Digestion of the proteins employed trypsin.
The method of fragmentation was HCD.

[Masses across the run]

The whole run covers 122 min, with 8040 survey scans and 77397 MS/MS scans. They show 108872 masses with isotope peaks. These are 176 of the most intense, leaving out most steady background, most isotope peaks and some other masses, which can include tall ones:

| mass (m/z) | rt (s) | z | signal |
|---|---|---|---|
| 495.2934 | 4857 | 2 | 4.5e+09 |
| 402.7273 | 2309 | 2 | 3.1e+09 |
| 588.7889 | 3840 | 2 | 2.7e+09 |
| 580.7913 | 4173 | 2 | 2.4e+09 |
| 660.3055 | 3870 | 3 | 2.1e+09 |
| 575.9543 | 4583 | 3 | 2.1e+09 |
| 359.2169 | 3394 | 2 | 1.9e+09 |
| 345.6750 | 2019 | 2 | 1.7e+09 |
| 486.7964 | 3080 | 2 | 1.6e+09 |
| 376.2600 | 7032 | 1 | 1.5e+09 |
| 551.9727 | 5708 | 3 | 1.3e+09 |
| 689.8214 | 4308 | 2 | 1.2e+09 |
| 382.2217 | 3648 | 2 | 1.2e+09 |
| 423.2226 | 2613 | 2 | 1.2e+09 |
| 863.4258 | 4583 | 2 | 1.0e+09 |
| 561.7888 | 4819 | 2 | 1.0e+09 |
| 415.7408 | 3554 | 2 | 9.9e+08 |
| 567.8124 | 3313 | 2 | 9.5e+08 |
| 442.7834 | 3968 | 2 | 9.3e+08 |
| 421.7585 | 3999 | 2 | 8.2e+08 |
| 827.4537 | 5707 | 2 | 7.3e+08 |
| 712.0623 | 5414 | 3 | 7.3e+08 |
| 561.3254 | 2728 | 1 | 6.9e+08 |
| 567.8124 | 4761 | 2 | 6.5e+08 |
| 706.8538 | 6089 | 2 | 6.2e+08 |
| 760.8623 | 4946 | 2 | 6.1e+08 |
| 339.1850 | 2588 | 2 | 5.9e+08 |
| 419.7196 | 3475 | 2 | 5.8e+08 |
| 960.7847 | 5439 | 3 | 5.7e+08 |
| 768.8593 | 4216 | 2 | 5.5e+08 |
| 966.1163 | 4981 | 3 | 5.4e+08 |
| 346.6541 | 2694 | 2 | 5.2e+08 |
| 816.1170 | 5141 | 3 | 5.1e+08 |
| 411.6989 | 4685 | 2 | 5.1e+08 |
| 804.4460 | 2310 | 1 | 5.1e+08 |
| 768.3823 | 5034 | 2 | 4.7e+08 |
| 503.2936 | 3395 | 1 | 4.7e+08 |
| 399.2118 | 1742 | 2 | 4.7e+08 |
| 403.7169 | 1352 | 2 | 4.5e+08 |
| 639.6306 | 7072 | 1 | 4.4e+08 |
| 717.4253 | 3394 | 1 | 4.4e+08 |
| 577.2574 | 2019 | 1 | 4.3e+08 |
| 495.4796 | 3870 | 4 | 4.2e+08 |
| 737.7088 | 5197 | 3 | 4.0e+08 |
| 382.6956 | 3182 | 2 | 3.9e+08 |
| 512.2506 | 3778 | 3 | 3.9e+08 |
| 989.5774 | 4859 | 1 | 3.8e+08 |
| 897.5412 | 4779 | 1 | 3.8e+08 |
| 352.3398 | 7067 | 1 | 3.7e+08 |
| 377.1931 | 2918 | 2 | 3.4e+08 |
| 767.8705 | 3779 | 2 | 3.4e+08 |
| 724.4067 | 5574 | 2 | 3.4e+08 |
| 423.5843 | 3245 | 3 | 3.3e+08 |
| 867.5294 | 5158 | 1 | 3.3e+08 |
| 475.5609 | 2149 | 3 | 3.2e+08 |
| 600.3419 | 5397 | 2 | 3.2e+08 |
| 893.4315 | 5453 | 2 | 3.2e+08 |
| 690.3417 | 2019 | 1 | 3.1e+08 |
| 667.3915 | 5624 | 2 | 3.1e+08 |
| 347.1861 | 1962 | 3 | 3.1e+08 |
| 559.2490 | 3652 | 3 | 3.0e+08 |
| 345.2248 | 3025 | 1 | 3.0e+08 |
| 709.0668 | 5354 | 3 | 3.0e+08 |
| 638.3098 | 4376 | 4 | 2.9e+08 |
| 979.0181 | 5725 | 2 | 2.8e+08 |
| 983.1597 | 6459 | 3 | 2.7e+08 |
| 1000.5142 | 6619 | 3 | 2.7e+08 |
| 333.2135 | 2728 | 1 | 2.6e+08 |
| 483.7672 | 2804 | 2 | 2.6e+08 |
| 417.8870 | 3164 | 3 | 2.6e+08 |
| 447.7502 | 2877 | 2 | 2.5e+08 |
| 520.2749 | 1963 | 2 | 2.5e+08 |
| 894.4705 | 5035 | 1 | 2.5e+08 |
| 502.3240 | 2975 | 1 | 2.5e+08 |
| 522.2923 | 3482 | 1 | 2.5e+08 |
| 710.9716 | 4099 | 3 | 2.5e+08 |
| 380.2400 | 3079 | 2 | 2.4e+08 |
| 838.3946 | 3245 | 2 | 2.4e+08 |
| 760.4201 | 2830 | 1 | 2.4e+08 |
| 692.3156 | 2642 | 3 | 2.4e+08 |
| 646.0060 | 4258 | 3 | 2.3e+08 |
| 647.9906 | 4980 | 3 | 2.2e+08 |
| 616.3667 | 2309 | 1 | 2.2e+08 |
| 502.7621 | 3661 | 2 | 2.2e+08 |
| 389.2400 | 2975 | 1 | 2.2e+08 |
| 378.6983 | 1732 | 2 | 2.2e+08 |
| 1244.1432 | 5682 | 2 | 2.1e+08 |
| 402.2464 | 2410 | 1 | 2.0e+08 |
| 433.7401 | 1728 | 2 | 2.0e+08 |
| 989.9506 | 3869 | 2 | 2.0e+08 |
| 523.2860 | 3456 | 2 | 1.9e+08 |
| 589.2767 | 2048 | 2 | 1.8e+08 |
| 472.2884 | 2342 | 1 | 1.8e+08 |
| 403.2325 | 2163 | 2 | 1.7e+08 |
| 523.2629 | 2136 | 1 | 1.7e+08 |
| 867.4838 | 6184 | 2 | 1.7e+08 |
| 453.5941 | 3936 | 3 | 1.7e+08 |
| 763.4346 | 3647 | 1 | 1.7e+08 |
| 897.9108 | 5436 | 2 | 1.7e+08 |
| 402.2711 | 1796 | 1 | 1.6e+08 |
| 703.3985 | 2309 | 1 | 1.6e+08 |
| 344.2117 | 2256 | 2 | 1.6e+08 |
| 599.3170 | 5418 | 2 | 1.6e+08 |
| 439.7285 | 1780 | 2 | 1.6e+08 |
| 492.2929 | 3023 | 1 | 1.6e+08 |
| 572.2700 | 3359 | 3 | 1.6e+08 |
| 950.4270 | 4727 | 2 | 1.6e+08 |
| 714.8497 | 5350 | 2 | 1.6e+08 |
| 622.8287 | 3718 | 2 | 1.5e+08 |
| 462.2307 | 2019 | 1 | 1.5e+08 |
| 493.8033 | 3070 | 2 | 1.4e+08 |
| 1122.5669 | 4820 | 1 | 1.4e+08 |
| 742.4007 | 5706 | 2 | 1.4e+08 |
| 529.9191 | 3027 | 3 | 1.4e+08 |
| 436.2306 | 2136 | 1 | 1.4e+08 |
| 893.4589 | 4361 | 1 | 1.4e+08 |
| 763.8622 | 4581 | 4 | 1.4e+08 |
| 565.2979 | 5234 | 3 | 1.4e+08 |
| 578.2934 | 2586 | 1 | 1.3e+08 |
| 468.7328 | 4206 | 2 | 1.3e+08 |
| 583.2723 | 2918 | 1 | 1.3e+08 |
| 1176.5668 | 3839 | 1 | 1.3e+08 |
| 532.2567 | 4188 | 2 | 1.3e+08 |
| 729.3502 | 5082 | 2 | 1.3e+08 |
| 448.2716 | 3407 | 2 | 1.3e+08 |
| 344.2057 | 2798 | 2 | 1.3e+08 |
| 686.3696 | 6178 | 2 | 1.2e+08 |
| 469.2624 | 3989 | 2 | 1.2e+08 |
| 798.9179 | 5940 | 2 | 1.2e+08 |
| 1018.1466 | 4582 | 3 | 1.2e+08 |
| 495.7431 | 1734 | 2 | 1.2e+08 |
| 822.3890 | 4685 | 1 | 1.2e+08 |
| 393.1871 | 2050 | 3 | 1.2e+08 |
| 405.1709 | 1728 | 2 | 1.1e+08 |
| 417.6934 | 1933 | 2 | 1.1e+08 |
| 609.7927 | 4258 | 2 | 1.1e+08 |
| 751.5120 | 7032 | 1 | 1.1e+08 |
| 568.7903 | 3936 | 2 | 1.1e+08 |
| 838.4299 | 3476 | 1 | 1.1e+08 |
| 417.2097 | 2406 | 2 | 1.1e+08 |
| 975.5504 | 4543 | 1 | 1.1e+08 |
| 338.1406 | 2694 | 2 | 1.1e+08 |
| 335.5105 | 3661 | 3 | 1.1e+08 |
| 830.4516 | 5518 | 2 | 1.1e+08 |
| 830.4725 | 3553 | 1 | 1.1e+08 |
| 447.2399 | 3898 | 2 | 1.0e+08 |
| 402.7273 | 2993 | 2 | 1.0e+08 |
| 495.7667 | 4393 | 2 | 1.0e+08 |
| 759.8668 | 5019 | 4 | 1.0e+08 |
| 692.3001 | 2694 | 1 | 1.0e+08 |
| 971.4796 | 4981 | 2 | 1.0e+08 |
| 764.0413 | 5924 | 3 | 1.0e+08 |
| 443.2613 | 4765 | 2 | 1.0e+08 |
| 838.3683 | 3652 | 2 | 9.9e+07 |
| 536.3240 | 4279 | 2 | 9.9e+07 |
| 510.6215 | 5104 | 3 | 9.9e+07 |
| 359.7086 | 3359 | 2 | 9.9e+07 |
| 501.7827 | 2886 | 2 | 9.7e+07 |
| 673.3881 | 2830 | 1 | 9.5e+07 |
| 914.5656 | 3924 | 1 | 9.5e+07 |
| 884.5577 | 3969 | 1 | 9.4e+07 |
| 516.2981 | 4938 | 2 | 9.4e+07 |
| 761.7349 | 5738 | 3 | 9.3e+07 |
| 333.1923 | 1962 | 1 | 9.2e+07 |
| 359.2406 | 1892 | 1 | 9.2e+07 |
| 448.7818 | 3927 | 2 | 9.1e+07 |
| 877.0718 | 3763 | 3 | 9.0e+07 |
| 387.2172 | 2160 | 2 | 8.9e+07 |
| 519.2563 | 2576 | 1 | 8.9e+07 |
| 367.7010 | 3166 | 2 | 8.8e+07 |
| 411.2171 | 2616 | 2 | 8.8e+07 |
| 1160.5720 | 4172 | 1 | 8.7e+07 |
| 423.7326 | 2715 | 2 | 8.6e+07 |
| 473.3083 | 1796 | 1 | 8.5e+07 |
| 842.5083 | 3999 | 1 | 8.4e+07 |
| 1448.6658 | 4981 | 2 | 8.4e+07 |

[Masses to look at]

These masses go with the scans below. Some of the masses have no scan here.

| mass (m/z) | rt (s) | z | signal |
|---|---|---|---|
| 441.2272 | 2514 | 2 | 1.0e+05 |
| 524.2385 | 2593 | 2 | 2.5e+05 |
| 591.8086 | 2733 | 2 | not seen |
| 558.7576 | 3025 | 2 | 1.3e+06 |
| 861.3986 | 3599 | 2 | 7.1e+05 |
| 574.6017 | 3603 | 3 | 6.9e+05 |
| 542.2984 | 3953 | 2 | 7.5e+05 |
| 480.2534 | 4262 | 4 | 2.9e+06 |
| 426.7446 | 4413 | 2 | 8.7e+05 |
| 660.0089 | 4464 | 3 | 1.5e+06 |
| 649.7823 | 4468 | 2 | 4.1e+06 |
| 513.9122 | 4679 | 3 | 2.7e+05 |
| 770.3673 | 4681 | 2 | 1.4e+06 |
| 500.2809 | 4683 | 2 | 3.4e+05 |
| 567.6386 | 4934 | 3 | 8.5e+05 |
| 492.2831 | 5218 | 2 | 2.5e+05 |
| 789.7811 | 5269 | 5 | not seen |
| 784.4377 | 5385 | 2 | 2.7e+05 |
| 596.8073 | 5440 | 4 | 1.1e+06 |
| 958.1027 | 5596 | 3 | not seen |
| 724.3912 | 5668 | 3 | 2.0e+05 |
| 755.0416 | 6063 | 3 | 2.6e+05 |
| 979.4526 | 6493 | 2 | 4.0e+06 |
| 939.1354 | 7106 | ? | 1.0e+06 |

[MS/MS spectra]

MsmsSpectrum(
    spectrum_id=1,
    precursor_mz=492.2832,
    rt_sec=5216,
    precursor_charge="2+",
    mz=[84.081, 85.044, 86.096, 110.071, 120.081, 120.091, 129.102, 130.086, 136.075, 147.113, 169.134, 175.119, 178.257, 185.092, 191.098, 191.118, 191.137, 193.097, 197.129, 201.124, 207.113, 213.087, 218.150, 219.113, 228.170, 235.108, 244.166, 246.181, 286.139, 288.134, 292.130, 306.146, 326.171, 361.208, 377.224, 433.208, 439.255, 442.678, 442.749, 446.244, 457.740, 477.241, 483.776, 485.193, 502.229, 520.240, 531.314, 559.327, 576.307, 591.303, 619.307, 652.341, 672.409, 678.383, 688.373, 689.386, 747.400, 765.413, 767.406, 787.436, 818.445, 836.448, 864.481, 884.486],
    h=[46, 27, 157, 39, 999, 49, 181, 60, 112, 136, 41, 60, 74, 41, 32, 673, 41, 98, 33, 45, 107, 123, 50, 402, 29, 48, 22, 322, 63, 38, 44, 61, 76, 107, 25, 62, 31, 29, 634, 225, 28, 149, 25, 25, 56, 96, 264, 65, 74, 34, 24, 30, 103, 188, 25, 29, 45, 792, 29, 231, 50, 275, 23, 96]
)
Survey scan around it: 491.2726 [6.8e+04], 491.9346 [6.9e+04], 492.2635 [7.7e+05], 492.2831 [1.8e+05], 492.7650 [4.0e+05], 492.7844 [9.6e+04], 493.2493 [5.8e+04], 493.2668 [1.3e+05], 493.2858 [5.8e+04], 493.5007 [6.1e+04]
Possible sequences:
1. VPDLLPMAK [99%]
Fragment annotation:
- 84.081: Imm-K-NH3
- 86.096: Imm-L/I
- 129.102: y1-H2O
- 130.086: y1-NH3
- 147.113: y1
- 169.134: a2
- 197.129: b2
- 201.124: y2-NH3
- 218.150: y2
- 326.171: internal PDL
- 439.255: internal PDLL
- 442.749: y8^2+
- 446.244: y4
- 483.776: p-NH3^2+
- 559.327: y5
- 672.409: y6
- 787.436: y7
- 884.486: y8
Probable second peptide in the scan: FASFGIDVK (2+, m/z 492.26): b2 219.113, y2 246.181, b3 306.146, y3 361.208, y5 531.314, y6 678.383, y7 765.413, y8 836.448

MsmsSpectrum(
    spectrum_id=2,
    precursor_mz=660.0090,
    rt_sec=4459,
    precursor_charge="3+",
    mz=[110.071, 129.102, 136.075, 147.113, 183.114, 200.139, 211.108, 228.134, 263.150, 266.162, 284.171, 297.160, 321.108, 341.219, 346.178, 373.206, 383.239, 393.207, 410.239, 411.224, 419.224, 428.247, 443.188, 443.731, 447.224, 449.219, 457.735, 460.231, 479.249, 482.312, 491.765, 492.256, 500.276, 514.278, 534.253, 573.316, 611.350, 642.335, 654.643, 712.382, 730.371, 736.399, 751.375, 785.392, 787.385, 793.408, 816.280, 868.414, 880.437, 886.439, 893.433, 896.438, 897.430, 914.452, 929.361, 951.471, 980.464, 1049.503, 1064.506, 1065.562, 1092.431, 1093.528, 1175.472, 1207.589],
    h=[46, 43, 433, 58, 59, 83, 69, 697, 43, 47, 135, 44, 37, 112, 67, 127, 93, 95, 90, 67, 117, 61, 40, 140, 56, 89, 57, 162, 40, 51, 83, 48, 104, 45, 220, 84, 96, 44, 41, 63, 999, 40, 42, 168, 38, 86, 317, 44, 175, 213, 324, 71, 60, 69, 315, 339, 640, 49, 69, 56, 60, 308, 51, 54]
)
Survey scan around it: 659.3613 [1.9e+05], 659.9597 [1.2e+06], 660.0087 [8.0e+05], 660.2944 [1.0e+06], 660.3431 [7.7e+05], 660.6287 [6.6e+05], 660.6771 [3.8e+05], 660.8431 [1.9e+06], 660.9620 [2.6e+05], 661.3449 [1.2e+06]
Possible sequences:
1. [Acetyl]-KGSKEDNLIASGYLSPEK [30%]
2. K[Acetyl]GSKEDNLIASGYLSPEK [30%]
3. anything else [40%]
Fragment annotation, taking the likeliest candidate:
- 129.102: y1-H2O
- 136.075: Imm-Y
- 147.113: y1
- 200.139: a2
- 211.108: b2-NH3
- 228.134: b2
- 297.160: b3-H2O
- 341.219: internal NLI
- 373.206: y3
- 449.219: b8-NH3^2+
- 457.735: b8^2+
- 460.231: y4
- 514.278: b9^2+
- 573.316: y5
- 736.399: y6
- 751.375: b14-NH3^2+
- 793.408: y7
- 880.437: y8
- 896.438: b8-H2O
- 897.430: b8-NH3
- 914.452: b8
- 951.471: y9

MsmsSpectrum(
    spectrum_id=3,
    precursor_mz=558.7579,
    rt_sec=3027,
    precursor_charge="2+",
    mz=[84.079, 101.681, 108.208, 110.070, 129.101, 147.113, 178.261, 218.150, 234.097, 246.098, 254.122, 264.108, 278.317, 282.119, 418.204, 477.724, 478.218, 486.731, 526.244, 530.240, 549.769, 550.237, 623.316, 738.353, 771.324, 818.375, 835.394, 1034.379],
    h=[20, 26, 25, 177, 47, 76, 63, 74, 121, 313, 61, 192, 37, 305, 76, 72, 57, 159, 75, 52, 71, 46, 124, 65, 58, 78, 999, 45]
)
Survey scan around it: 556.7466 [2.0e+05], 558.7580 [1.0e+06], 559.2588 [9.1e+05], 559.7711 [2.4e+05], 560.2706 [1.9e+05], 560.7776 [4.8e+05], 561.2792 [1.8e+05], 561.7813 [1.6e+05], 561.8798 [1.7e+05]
Possible sequences:
1. GSHC[+71.0371]LDSQAK [45%]
2. GHSC[+71.0371]LDSQAK [30%]
3. anything else [25%]
Fragment annotation, taking the likeliest candidate:
- 84.079: Imm-K-NH3
- 110.070: Imm-H
- 129.101: y1-H2O
- 147.113: y1
- 218.150: y2
- 254.122: a3
- 264.108: b3-H2O
- 282.119: b3
- 418.204: y7^2+
- 477.724: y8-H2O^2+
- 478.218: y8-NH3^2+
- 486.731: y8^2+
- 530.240: y9^2+
- 550.237: p-NH3^2+
- 771.324: b7
- 818.375: y7-NH3
- 835.394: y7

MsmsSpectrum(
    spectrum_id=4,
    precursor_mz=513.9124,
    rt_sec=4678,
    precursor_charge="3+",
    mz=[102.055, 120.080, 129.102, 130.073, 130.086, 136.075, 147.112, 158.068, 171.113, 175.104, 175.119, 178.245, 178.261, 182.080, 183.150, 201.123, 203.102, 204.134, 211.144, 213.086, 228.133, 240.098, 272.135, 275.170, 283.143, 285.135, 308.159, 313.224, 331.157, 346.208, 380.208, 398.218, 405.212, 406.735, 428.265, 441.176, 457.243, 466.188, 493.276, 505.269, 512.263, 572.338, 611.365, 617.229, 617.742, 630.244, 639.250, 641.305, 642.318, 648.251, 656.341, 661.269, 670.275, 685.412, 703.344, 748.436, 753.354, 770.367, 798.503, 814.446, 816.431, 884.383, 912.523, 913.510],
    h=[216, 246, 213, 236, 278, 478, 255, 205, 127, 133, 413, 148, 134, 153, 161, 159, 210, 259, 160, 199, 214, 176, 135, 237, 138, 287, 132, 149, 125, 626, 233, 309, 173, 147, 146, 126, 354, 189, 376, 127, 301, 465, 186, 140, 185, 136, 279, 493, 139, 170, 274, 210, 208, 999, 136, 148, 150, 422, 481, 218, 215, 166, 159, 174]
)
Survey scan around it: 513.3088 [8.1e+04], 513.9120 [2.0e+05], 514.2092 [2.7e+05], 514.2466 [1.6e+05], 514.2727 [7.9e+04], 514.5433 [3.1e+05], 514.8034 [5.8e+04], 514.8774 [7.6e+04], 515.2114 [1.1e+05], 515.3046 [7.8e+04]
Possible sequences:
1. HFLNEENYFAAGK [99%]
Fragment annotation:
- 102.055: Imm-E
- 120.080: Imm-F
- 129.102: y1-H2O
- 130.086: y1-NH3
- 136.075: Imm-Y
- 147.112: y1
- 204.134: y2
- 275.170: y3
- 285.135: b2
- 346.208: y4
- 380.208: b3-H2O
- 398.218: b3
- 493.276: y5
- 512.263: b4
- 641.305: b5
- 656.341: y6
- 753.354: y7-NH3
- 770.367: p^2+
- 884.383: b7

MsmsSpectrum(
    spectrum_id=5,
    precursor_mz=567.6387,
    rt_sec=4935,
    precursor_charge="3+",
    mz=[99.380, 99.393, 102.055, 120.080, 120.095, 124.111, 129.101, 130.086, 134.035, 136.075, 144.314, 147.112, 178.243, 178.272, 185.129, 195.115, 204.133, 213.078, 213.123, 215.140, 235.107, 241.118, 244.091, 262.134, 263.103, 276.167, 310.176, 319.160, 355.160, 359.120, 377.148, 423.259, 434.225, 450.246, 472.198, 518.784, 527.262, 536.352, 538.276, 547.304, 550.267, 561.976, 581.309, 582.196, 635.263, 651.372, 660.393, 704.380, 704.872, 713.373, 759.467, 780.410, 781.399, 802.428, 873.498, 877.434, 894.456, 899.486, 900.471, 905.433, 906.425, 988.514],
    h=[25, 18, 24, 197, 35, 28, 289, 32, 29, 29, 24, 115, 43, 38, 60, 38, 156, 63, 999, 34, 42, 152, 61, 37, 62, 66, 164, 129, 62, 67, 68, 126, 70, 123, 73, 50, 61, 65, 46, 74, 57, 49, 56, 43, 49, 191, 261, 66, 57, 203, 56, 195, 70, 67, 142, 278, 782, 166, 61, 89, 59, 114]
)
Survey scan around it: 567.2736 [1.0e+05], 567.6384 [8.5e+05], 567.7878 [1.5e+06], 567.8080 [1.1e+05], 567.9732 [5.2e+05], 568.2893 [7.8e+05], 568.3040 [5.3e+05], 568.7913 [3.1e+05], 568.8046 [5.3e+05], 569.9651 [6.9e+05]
Possible sequences:
1. FKELFHPEQLIN[Deamidated]GK [99%]
Fragment annotation:
- 102.055: Imm-E
- 120.080: Imm-F
- 129.101: y1-H2O
- 130.086: y1-NH3
- 147.112: y1
- 204.133: y2
- 276.167: b2
- 319.160: y3
- 355.160: internal PEQ
- 450.246: b7^2+
- 518.784: y9^2+
- 527.262: internal ELFH
- 704.380: y12-H2O^2+
- 704.872: y12-NH3^2+
- 713.373: y12^2+
- 802.428: b6
- 899.486: b7

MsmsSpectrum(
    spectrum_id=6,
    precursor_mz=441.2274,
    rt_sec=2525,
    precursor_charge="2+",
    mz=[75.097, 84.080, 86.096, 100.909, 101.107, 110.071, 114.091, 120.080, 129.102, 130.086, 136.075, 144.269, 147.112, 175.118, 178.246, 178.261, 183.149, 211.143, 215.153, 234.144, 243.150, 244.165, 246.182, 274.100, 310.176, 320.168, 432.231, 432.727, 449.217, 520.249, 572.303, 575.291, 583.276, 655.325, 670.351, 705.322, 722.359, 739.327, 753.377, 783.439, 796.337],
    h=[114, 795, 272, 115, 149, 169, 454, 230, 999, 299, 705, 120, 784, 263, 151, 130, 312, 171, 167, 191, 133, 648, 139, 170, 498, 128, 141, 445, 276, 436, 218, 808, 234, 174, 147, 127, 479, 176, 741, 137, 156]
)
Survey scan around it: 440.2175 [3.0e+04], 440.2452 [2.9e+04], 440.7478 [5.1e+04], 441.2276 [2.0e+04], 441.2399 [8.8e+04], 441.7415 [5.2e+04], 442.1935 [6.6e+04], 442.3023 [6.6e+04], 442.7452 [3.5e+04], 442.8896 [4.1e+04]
Possible sequences: unidentified

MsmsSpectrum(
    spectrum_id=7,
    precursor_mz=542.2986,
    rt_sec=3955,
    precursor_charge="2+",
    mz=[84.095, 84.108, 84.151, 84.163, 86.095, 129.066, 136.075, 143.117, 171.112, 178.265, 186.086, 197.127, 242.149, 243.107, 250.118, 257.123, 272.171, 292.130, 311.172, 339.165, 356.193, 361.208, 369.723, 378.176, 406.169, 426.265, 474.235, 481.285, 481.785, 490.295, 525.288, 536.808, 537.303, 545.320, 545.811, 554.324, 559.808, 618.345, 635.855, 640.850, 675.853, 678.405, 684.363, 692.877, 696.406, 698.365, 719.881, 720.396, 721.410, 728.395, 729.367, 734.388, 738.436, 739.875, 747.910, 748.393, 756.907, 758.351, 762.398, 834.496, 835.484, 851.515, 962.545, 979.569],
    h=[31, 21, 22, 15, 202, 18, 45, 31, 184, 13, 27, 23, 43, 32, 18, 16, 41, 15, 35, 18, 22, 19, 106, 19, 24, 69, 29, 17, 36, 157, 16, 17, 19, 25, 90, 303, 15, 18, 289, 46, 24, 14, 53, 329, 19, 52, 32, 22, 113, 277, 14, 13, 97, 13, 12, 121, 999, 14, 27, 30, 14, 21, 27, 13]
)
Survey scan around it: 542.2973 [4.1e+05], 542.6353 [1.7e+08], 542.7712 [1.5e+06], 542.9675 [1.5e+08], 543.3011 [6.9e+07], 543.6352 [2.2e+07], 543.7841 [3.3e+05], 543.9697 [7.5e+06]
Possible sequences:
1. QINQPTNIR [70%]
2. anything else [30%]
Fragment annotation:
- 86.095: Imm-L/I
- 242.149: b2
- 339.165: b3-NH3
- 356.193: b3
- 728.395: y6

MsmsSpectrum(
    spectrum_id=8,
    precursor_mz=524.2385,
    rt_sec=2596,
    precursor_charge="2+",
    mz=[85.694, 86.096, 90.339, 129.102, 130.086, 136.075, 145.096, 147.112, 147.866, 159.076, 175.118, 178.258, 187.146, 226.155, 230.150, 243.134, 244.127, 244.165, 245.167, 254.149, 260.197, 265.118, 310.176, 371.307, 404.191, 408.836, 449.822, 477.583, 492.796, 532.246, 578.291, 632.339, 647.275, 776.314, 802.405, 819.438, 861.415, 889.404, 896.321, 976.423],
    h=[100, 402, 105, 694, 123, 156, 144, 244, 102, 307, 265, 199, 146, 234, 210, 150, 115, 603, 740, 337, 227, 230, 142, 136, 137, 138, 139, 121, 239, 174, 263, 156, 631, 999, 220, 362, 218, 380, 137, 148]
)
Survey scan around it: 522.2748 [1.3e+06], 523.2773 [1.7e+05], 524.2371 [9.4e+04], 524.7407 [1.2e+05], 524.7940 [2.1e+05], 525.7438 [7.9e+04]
Possible sequences:
1. ASLEDQNDR [99%]
Fragment annotation:
- 86.096: Imm-L/I
- 159.076: b2
- 175.118: y1
- 243.134: internal LE
- 244.165: a3
- 254.149: b3-H2O
- 404.191: y3
- 532.246: y4
- 647.275: y5
- 776.314: y6
- 889.404: y7
- 976.423: y8

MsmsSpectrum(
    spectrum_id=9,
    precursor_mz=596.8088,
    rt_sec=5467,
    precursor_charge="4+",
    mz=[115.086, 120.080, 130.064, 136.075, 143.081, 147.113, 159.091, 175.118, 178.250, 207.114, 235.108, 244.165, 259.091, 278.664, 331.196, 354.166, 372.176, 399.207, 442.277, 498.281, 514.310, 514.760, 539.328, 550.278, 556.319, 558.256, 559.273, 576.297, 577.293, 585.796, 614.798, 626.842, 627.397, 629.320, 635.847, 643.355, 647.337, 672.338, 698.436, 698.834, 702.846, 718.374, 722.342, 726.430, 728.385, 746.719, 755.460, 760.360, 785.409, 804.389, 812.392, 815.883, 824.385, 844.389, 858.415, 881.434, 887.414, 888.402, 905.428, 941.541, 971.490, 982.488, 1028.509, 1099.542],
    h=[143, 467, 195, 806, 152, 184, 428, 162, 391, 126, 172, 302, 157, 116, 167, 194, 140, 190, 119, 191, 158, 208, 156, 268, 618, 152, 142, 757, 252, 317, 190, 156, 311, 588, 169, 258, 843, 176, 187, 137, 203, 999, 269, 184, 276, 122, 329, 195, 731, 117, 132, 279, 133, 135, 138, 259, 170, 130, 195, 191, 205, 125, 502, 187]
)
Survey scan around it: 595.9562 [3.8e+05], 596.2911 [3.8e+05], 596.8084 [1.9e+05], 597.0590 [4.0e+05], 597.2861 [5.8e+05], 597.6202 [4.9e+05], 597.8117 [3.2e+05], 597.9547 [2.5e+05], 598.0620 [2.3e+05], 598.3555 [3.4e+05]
Possible sequences:
1. IRPFLAGWTNMSHM[Oxidation]GLPQGVR [70%]
2. IRPFLAGWTNM[Oxidation]SHMGLPQGVR [30%]
Fragment annotation, taking the likeliest candidate:
- 120.080: Imm-F
- 159.091: Imm-W
- 175.118: y1
- 278.664: y5^2+
- 514.310: b4
- 556.319: y5
- 614.798: y11^2+
- 627.397: b5
- 698.436: b6
- 722.342: y13^2+
- 726.430: y7
- 755.460: b7
- 858.415: b15^2+
- 941.541: b8
Probable second peptide in the scan: EEIFGLDTYAAGSTSPK (3+, m/z 595.96): y1 147.113, y2 244.165, b2 259.091, y3 331.196, b3 372.176, y6 576.297, y7 647.337, y8 718.374, y9 881.434, b8 905.428, y10 982.488

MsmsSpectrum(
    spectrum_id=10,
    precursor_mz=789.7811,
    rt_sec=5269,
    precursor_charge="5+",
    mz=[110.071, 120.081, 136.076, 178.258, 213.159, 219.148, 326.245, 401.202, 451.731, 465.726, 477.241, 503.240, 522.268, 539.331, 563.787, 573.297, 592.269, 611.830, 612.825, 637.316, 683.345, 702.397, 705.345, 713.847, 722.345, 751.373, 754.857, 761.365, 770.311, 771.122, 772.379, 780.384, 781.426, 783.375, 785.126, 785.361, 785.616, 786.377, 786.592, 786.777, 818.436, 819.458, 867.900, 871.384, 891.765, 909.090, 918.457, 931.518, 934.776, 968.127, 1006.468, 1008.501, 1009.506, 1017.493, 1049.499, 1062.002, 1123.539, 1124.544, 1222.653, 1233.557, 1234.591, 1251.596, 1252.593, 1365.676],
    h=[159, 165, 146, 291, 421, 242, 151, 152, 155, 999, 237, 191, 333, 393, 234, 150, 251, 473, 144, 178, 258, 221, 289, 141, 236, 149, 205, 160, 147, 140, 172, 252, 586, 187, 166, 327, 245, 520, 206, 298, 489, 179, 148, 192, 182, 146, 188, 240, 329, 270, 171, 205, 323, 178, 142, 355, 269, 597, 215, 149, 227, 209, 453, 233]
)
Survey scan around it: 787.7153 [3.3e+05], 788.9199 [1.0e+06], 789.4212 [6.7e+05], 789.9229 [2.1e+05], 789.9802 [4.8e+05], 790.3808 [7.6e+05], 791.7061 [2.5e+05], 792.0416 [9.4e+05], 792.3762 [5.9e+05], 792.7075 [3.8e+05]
Possible sequences:
1. HDLHLGQELTESTVNHTNHSDDELPGHLLLDSGASR [90%]
Fragment annotation:
- 110.071: Imm-H
- 401.202: b7^2+
- 465.726: b8^2+
- 477.241: y5
- 503.240: b4
- 522.268: b9^2+
- 563.787: b10-H2O^2+
- 592.269: y6
- 611.830: y12^2+
- 637.316: b11^2+
- 705.345: y7
- 722.345: b13-H2O^2+
- 772.379: b14-NH3^2+
- 786.377: p-NH3^5+
- 818.436: y8
- 931.518: y9
- 968.127: y27^3+
- 1222.653: y12
Probable second peptide in the scan: VLIQDSGLELNYGR (2+, m/z 788.92): b2 213.159, b3 326.245, y6 751.373, y10 1123.539, y11 1251.596

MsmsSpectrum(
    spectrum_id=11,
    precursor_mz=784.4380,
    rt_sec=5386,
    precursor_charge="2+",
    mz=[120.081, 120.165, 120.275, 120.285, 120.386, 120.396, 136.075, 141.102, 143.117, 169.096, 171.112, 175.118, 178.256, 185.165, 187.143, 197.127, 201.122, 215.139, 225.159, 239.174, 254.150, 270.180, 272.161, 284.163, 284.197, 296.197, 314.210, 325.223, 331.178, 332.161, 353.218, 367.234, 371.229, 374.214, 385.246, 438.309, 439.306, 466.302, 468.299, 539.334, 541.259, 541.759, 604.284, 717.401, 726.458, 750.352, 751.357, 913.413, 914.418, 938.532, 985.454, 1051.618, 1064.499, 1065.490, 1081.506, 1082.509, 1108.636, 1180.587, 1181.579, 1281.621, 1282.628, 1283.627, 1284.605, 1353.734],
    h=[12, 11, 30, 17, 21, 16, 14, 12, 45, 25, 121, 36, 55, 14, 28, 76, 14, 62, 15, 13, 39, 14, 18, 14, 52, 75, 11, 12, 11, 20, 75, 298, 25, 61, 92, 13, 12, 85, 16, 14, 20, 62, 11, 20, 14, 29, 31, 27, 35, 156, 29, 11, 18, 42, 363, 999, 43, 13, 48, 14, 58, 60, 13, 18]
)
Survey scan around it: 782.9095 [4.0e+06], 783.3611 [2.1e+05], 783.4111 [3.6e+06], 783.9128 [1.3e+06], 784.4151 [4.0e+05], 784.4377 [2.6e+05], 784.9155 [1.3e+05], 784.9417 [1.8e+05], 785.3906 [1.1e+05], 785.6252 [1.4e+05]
Possible sequences:
1. LTSSAGIPDEVIPLR [90%]
Fragment annotation:
- 175.118: y1
- 187.143: a2
- 197.127: b2-H2O
- 215.139: b2
- 284.163: b3-H2O
- 726.458: y6
- 938.532: y8
- 1051.618: y9
- 1108.636: y10
- 1353.734: y13

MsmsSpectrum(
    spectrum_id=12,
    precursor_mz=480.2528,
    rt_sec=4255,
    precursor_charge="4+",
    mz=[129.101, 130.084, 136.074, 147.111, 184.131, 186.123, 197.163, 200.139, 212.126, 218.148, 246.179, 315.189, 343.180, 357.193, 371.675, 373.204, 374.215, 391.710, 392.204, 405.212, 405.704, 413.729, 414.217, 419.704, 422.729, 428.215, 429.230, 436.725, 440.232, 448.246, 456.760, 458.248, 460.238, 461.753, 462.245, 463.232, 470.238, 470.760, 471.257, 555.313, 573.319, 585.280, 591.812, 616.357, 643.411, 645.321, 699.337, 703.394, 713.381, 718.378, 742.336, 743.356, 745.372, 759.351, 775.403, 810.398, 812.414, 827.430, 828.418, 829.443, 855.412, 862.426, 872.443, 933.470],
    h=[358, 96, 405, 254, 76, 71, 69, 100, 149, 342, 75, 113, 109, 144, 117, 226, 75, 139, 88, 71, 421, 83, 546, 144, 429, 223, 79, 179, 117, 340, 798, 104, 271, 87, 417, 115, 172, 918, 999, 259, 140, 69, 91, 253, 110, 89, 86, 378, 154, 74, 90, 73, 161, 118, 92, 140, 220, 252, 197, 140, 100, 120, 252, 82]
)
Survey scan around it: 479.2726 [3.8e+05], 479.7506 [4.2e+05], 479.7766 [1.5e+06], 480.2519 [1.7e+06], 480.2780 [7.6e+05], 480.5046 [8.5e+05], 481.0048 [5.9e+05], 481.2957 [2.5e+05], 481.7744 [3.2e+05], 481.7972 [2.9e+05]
Possible sequences: unknown

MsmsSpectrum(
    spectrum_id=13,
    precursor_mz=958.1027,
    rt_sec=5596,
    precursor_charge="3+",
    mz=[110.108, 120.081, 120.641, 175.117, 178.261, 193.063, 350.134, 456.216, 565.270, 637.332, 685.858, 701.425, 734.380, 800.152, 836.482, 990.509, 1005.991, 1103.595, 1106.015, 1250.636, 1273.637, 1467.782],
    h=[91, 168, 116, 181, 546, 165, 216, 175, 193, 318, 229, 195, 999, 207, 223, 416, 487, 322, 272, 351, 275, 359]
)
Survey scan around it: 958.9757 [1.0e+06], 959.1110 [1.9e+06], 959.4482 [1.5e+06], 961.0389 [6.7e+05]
Possible sequences:
1. INNETC[+71.0371]DPGEENSFFIC[+71.0371]DLGEVKR via the M+1 peak [90%]
Fragment annotation:
- 120.081: Imm-F
- 175.117: y1
- 701.425: y6
- 734.380: y12-NH3^2+
- 990.509: y8
- 1005.991: y17^2+
- 1103.595: y9
- 1250.636: y10

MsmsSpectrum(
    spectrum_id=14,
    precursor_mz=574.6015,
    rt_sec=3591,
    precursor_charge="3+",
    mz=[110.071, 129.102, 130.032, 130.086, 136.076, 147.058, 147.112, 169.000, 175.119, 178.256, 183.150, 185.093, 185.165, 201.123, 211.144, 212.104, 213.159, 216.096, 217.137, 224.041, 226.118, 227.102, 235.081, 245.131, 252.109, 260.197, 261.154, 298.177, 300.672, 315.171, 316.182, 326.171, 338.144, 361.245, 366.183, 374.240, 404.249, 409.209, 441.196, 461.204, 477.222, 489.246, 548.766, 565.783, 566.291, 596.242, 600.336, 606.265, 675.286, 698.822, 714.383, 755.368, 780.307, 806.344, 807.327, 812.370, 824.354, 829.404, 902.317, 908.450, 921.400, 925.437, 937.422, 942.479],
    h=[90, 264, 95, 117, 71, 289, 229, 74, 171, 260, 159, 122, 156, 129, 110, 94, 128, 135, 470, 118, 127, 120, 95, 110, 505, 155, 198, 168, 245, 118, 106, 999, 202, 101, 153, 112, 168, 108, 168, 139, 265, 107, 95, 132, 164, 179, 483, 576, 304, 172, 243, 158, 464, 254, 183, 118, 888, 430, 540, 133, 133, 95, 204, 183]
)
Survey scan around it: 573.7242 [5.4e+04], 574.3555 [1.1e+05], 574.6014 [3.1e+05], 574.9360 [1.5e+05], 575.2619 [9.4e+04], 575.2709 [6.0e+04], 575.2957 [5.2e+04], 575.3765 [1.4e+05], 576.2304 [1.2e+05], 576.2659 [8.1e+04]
Possible sequences:
1. HNPQEC[+71.0371]LDNPELNK [90%]
Fragment annotation:
- 110.071: Imm-H
- 129.102: y1-H2O
- 130.086: y1-NH3
- 147.112: y1
- 235.081: b2-NH3
- 252.109: b2
- 261.154: y2
- 300.672: y5^2+
- 374.240: y3
- 477.222: b4
- 600.336: y5
- 606.265: b5
- 714.383: y6
- 780.307: b6
- 812.370: y7-NH3
- 829.404: y7
- 942.479: y8

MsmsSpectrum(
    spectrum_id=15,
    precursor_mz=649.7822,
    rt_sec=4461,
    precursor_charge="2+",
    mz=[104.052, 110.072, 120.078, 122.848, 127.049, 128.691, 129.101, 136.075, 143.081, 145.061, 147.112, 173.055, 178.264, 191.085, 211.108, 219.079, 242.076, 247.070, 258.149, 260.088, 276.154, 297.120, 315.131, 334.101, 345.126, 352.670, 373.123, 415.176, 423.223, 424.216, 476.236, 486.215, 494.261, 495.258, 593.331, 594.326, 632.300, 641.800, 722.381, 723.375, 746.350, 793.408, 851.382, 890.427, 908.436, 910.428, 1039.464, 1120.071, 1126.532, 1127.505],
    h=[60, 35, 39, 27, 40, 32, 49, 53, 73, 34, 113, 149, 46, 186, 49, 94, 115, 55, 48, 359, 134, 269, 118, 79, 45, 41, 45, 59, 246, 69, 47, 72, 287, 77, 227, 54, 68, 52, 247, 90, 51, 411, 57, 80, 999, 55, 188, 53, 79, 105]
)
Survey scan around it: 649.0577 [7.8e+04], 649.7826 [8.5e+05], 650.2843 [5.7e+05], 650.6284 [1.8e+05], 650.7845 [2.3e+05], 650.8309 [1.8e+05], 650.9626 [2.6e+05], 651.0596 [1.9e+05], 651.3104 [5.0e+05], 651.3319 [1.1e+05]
Possible sequences:
1. GDSMDAEVAFEK [99%]
Fragment annotation:
- 104.052: Imm-M
- 120.078: Imm-F
- 129.101: y1-H2O
- 145.061: a2
- 147.112: y1
- 173.055: b2
- 191.085: internal SM-CO
- 219.079: internal SM
- 242.076: b3-H2O
- 258.149: y2-H2O
- 260.088: b3
- 276.154: y2
- 373.123: b4-H2O
- 423.223: y3
- 494.261: y4
- 593.331: y5
- 722.381: y6
- 793.408: y7
- 890.427: y8-H2O
- 908.436: y8
- 1039.464: y9

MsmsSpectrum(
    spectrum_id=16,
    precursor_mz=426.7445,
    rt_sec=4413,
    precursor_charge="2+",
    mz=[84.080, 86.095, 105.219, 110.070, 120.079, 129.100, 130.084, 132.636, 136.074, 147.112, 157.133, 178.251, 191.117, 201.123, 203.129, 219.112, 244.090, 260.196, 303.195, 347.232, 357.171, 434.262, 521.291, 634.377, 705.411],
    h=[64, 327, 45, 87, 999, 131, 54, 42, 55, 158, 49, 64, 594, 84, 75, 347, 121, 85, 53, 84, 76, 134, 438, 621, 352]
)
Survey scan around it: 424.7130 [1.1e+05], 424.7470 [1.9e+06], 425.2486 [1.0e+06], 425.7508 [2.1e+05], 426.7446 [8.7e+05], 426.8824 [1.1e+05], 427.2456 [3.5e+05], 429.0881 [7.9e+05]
Possible sequences:
1. FAISSSLK [99%]
Fragment annotation:
- 84.080: Imm-K-NH3
- 86.095: Imm-L/I
- 120.079: Imm-F
- 129.100: y1-H2O
- 130.084: y1-NH3
- 147.112: y1
- 191.117: a2
- 201.123: internal IS
- 219.112: b2
- 260.196: y2
- 347.232: y3
- 434.262: y4
- 521.291: y5
- 634.377: y6
- 705.411: y7

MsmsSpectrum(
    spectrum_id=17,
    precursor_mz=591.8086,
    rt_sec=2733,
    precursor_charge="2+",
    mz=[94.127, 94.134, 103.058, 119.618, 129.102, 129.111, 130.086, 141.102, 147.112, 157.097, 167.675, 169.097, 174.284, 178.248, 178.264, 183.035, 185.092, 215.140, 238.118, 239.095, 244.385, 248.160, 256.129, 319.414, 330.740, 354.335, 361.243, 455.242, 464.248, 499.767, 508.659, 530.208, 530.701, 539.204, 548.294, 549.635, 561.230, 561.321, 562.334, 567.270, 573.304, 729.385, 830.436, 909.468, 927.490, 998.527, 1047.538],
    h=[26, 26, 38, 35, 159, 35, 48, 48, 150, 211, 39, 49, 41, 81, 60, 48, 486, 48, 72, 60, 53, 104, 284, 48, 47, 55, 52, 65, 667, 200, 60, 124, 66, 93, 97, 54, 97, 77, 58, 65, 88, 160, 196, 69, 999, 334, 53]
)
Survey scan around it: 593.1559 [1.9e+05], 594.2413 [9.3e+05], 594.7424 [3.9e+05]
Possible sequences:
1. SPAPTGSHSLTK [99%]
Fragment annotation:
- 129.102: y1-H2O
- 130.086: y1-NH3
- 141.102: internal PA-CO
- 147.112: y1
- 157.097: a2
- 169.097: internal PA
- 185.092: b2
- 215.140: internal LT
- 238.118: b3-H2O
- 248.160: y2
- 256.129: b3
- 361.243: y3
- 455.242: y9-H2O^2+
- 464.248: y9^2+
- 499.767: y10^2+
- 548.294: y11^2+
- 729.385: y7
- 830.436: y8
- 909.468: y9-H2O
- 927.490: y9
- 998.527: y10

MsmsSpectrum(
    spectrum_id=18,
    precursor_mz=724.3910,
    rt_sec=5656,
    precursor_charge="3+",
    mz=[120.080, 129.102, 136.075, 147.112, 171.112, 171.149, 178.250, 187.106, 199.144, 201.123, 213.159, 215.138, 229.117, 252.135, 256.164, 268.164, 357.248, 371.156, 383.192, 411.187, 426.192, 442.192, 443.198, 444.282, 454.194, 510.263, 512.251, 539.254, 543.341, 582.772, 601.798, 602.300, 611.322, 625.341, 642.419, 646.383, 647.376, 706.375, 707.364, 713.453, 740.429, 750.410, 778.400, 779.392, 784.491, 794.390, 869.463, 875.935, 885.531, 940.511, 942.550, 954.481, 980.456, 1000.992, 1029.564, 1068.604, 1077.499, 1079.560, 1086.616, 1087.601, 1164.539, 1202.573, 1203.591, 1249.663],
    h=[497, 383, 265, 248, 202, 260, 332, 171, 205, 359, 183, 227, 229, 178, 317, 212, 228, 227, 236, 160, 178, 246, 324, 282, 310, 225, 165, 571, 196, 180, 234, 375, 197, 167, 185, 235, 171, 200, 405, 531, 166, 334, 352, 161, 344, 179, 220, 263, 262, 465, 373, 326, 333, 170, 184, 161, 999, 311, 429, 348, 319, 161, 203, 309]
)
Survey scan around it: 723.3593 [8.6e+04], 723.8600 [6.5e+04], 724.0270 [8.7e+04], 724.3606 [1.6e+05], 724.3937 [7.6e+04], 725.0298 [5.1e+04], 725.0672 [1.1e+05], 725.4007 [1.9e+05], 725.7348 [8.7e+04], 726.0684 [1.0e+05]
Possible sequences: unidentified
A peptide near this m/z would explain some peaks: AKQGELLEAFGSGTAAVVSPIK (3+, m/z 725.07): y1 147.112, y3 357.248, y4 444.282, y6 642.419, y7 713.453, b7 740.429, y8 784.491, b9 940.511, y12 1086.616

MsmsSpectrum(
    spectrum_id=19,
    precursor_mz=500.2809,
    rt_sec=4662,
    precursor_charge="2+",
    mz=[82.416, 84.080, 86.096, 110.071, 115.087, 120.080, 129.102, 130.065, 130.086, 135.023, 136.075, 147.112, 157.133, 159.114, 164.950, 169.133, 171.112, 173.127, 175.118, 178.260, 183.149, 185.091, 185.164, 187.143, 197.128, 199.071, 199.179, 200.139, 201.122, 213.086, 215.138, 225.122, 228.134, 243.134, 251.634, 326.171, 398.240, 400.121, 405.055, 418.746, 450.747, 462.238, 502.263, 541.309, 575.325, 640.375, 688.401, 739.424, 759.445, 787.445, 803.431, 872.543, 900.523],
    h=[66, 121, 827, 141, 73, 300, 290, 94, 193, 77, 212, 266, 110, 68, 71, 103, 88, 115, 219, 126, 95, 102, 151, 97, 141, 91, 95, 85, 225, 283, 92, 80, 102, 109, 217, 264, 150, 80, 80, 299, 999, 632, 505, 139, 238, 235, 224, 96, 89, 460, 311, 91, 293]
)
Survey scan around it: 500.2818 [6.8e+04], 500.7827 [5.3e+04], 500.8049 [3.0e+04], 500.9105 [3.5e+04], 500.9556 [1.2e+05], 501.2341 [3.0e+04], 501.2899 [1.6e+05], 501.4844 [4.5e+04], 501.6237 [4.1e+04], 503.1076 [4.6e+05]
Relative to scan 1, the neutral mass is about 16.00 Da heavier. Shared peaks include scan 1's b2 and y1. Shifted by that mass, divided by the ion's charge: that scan's y4 to 462.238, y5 to 575.325, y6 to 688.401, y7 to 803.431, y8^2+ to 450.747.
Possible sequences:
1. VPDLLPM[Oxidation]AK [99%]
Fragment annotation:
- 84.080: Imm-K-NH3
- 86.096: Imm-L/I
- 129.102: y1-H2O
- 130.086: y1-NH3
- 147.112: y1
- 169.133: a2
- 197.128: b2
- 200.139: y2-H2O
- 201.122: y2-NH3
- 326.171: internal PDL
- 398.240: y4-CH4SO
- 418.746: y8-CH4SO^2+
- 450.747: y8^2+
- 462.238: y4
- 575.325: y5
- 688.401: y6
- 803.431: y7

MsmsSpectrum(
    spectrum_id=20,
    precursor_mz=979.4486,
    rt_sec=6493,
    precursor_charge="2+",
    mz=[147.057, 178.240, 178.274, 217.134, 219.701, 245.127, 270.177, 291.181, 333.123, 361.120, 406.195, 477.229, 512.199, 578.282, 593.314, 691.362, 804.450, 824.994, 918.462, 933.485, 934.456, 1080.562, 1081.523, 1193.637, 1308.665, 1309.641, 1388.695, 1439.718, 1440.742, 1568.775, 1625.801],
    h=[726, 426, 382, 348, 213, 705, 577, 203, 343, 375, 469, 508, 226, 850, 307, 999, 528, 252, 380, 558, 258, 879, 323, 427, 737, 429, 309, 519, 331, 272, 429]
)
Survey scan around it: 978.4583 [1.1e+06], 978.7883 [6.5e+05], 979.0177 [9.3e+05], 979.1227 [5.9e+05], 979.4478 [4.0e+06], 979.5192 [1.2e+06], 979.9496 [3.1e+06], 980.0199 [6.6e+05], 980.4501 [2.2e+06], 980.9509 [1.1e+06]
Possible sequences:
1. TGC[+71.0371]GEMDLFEILTAGSDK [90%]
Fragment annotation:
- 333.123: b3
- 361.120: internal C[+71.0371]GE
- 406.195: y4
- 477.229: y5
- 578.282: y6
- 691.362: y7
- 804.450: y8
- 933.485: y9
- 1080.562: y10
- 1193.637: y11
- 1308.665: y12
- 1439.718: y13
- 1568.775: y14
- 1625.801: y15

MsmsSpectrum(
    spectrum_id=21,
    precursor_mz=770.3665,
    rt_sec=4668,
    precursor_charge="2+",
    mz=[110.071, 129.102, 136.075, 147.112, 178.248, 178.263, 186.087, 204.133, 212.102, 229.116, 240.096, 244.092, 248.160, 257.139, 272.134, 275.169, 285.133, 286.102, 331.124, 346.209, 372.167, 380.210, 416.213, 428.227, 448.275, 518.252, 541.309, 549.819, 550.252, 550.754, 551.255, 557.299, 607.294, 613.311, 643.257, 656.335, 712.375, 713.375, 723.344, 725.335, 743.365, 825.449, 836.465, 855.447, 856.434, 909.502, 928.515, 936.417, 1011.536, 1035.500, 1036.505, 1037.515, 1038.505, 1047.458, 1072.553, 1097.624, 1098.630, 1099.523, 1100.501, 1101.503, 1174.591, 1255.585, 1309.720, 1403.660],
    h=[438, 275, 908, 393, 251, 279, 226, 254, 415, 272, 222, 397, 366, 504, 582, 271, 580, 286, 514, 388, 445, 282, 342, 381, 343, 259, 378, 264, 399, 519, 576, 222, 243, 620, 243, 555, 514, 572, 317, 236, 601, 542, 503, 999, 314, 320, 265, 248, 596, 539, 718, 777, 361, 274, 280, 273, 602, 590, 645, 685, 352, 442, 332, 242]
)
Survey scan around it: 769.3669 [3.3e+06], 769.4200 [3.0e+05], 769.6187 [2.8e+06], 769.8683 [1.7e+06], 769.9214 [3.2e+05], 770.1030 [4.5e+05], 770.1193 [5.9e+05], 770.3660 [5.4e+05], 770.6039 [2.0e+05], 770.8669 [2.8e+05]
The same neutral mass as scan 4, in a different charge state and at about the same time. Shared peaks include that scan's b2, y1, y2, y3, y4 and y6.
Possible sequences:
1. HFLNEENYFAAGK [99%]
Fragment annotation:
- 110.071: Imm-H
- 129.102: y1-H2O
- 136.075: Imm-Y
- 147.112: y1
- 204.133: y2
- 257.139: a2
- 275.169: y3
- 285.133: b2
- 346.209: y4
- 380.210: b3-H2O
- 656.335: y6
- 1047.458: b8
- 1255.585: y11

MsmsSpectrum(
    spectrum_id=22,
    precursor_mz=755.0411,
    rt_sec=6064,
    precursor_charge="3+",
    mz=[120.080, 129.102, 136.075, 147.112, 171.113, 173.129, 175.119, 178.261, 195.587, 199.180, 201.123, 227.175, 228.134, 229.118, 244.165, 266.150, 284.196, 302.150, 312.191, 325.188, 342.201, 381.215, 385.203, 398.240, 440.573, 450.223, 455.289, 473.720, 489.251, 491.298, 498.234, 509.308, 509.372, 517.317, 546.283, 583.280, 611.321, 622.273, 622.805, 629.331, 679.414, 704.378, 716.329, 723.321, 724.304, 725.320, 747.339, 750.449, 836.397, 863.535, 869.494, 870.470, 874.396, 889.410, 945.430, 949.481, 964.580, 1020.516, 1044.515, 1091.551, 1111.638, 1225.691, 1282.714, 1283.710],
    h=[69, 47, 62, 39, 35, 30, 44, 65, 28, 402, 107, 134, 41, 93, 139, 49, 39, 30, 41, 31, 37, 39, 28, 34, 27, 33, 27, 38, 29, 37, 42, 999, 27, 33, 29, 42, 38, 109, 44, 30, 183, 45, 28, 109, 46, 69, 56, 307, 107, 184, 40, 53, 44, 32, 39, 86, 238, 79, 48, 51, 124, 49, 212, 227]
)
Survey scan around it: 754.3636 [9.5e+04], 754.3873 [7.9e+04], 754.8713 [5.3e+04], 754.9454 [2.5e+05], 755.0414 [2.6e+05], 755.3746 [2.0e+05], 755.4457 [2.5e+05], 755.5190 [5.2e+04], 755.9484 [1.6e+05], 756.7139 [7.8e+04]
Possible sequences:
1. PDEAVAYGAAVQAAILTGDESSK [99%]
Fragment annotation:
- 129.102: y1-H2O
- 136.075: Imm-Y
- 147.112: y1
- 450.223: y4
- 546.283: y11^2+
- 583.280: b6
- 622.273: y6
- 723.321: y7
- 836.397: y8
- 874.396: b9
- 945.430: b10
- 949.481: y9
- 1020.516: y10
- 1044.515: b11
- 1091.551: y11

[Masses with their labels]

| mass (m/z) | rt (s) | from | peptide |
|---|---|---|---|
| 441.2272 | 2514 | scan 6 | no label |
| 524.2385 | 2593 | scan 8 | ASLEDQNDR |
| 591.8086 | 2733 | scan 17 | SPAPTGSHSLTK |
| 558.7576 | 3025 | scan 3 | GSHC[+71.0371]LDSQAK (only a guess) |
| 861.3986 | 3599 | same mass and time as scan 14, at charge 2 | HNPQEC[+71.0371]LDNPELNK |
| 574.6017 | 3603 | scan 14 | HNPQEC[+71.0371]LDNPELNK |
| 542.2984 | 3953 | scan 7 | QINQPTNIR (uncertain) |
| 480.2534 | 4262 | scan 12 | no label |
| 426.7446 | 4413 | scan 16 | FAISSSLK |
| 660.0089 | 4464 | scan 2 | [Acetyl]-KGSKEDNLIASGYLSPEK (only a guess) |
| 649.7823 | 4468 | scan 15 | GDSMDAEVAFEK |
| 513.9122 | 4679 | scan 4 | HFLNEENYFAAGK |
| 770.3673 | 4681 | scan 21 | HFLNEENYFAAGK |
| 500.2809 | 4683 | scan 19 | VPDLLPM[Oxidation]AK |
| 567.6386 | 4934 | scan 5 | FKELFHPEQLIN[Deamidated]GK |
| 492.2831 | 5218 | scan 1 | VPDLLPMAK |
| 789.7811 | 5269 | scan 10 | HDLHLGQELTESTVNHTNHSDDELPGHLLLDSGASR |
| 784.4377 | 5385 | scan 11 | LTSSAGIPDEVIPLR |
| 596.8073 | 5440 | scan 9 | IRPFLAGWTNMSHM[Oxidation]GLPQGVR (site uncertain) |
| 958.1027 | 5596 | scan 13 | INNETC[+71.0371]DPGEENSFFIC[+71.0371]DLGEVKR via the M+1 peak |
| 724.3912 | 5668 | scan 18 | no label |
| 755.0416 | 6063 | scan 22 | PDEAVAYGAAVQAAILTGDESSK |
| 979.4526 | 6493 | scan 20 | TGC[+71.0371]GEMDLFEILTAGSDK |
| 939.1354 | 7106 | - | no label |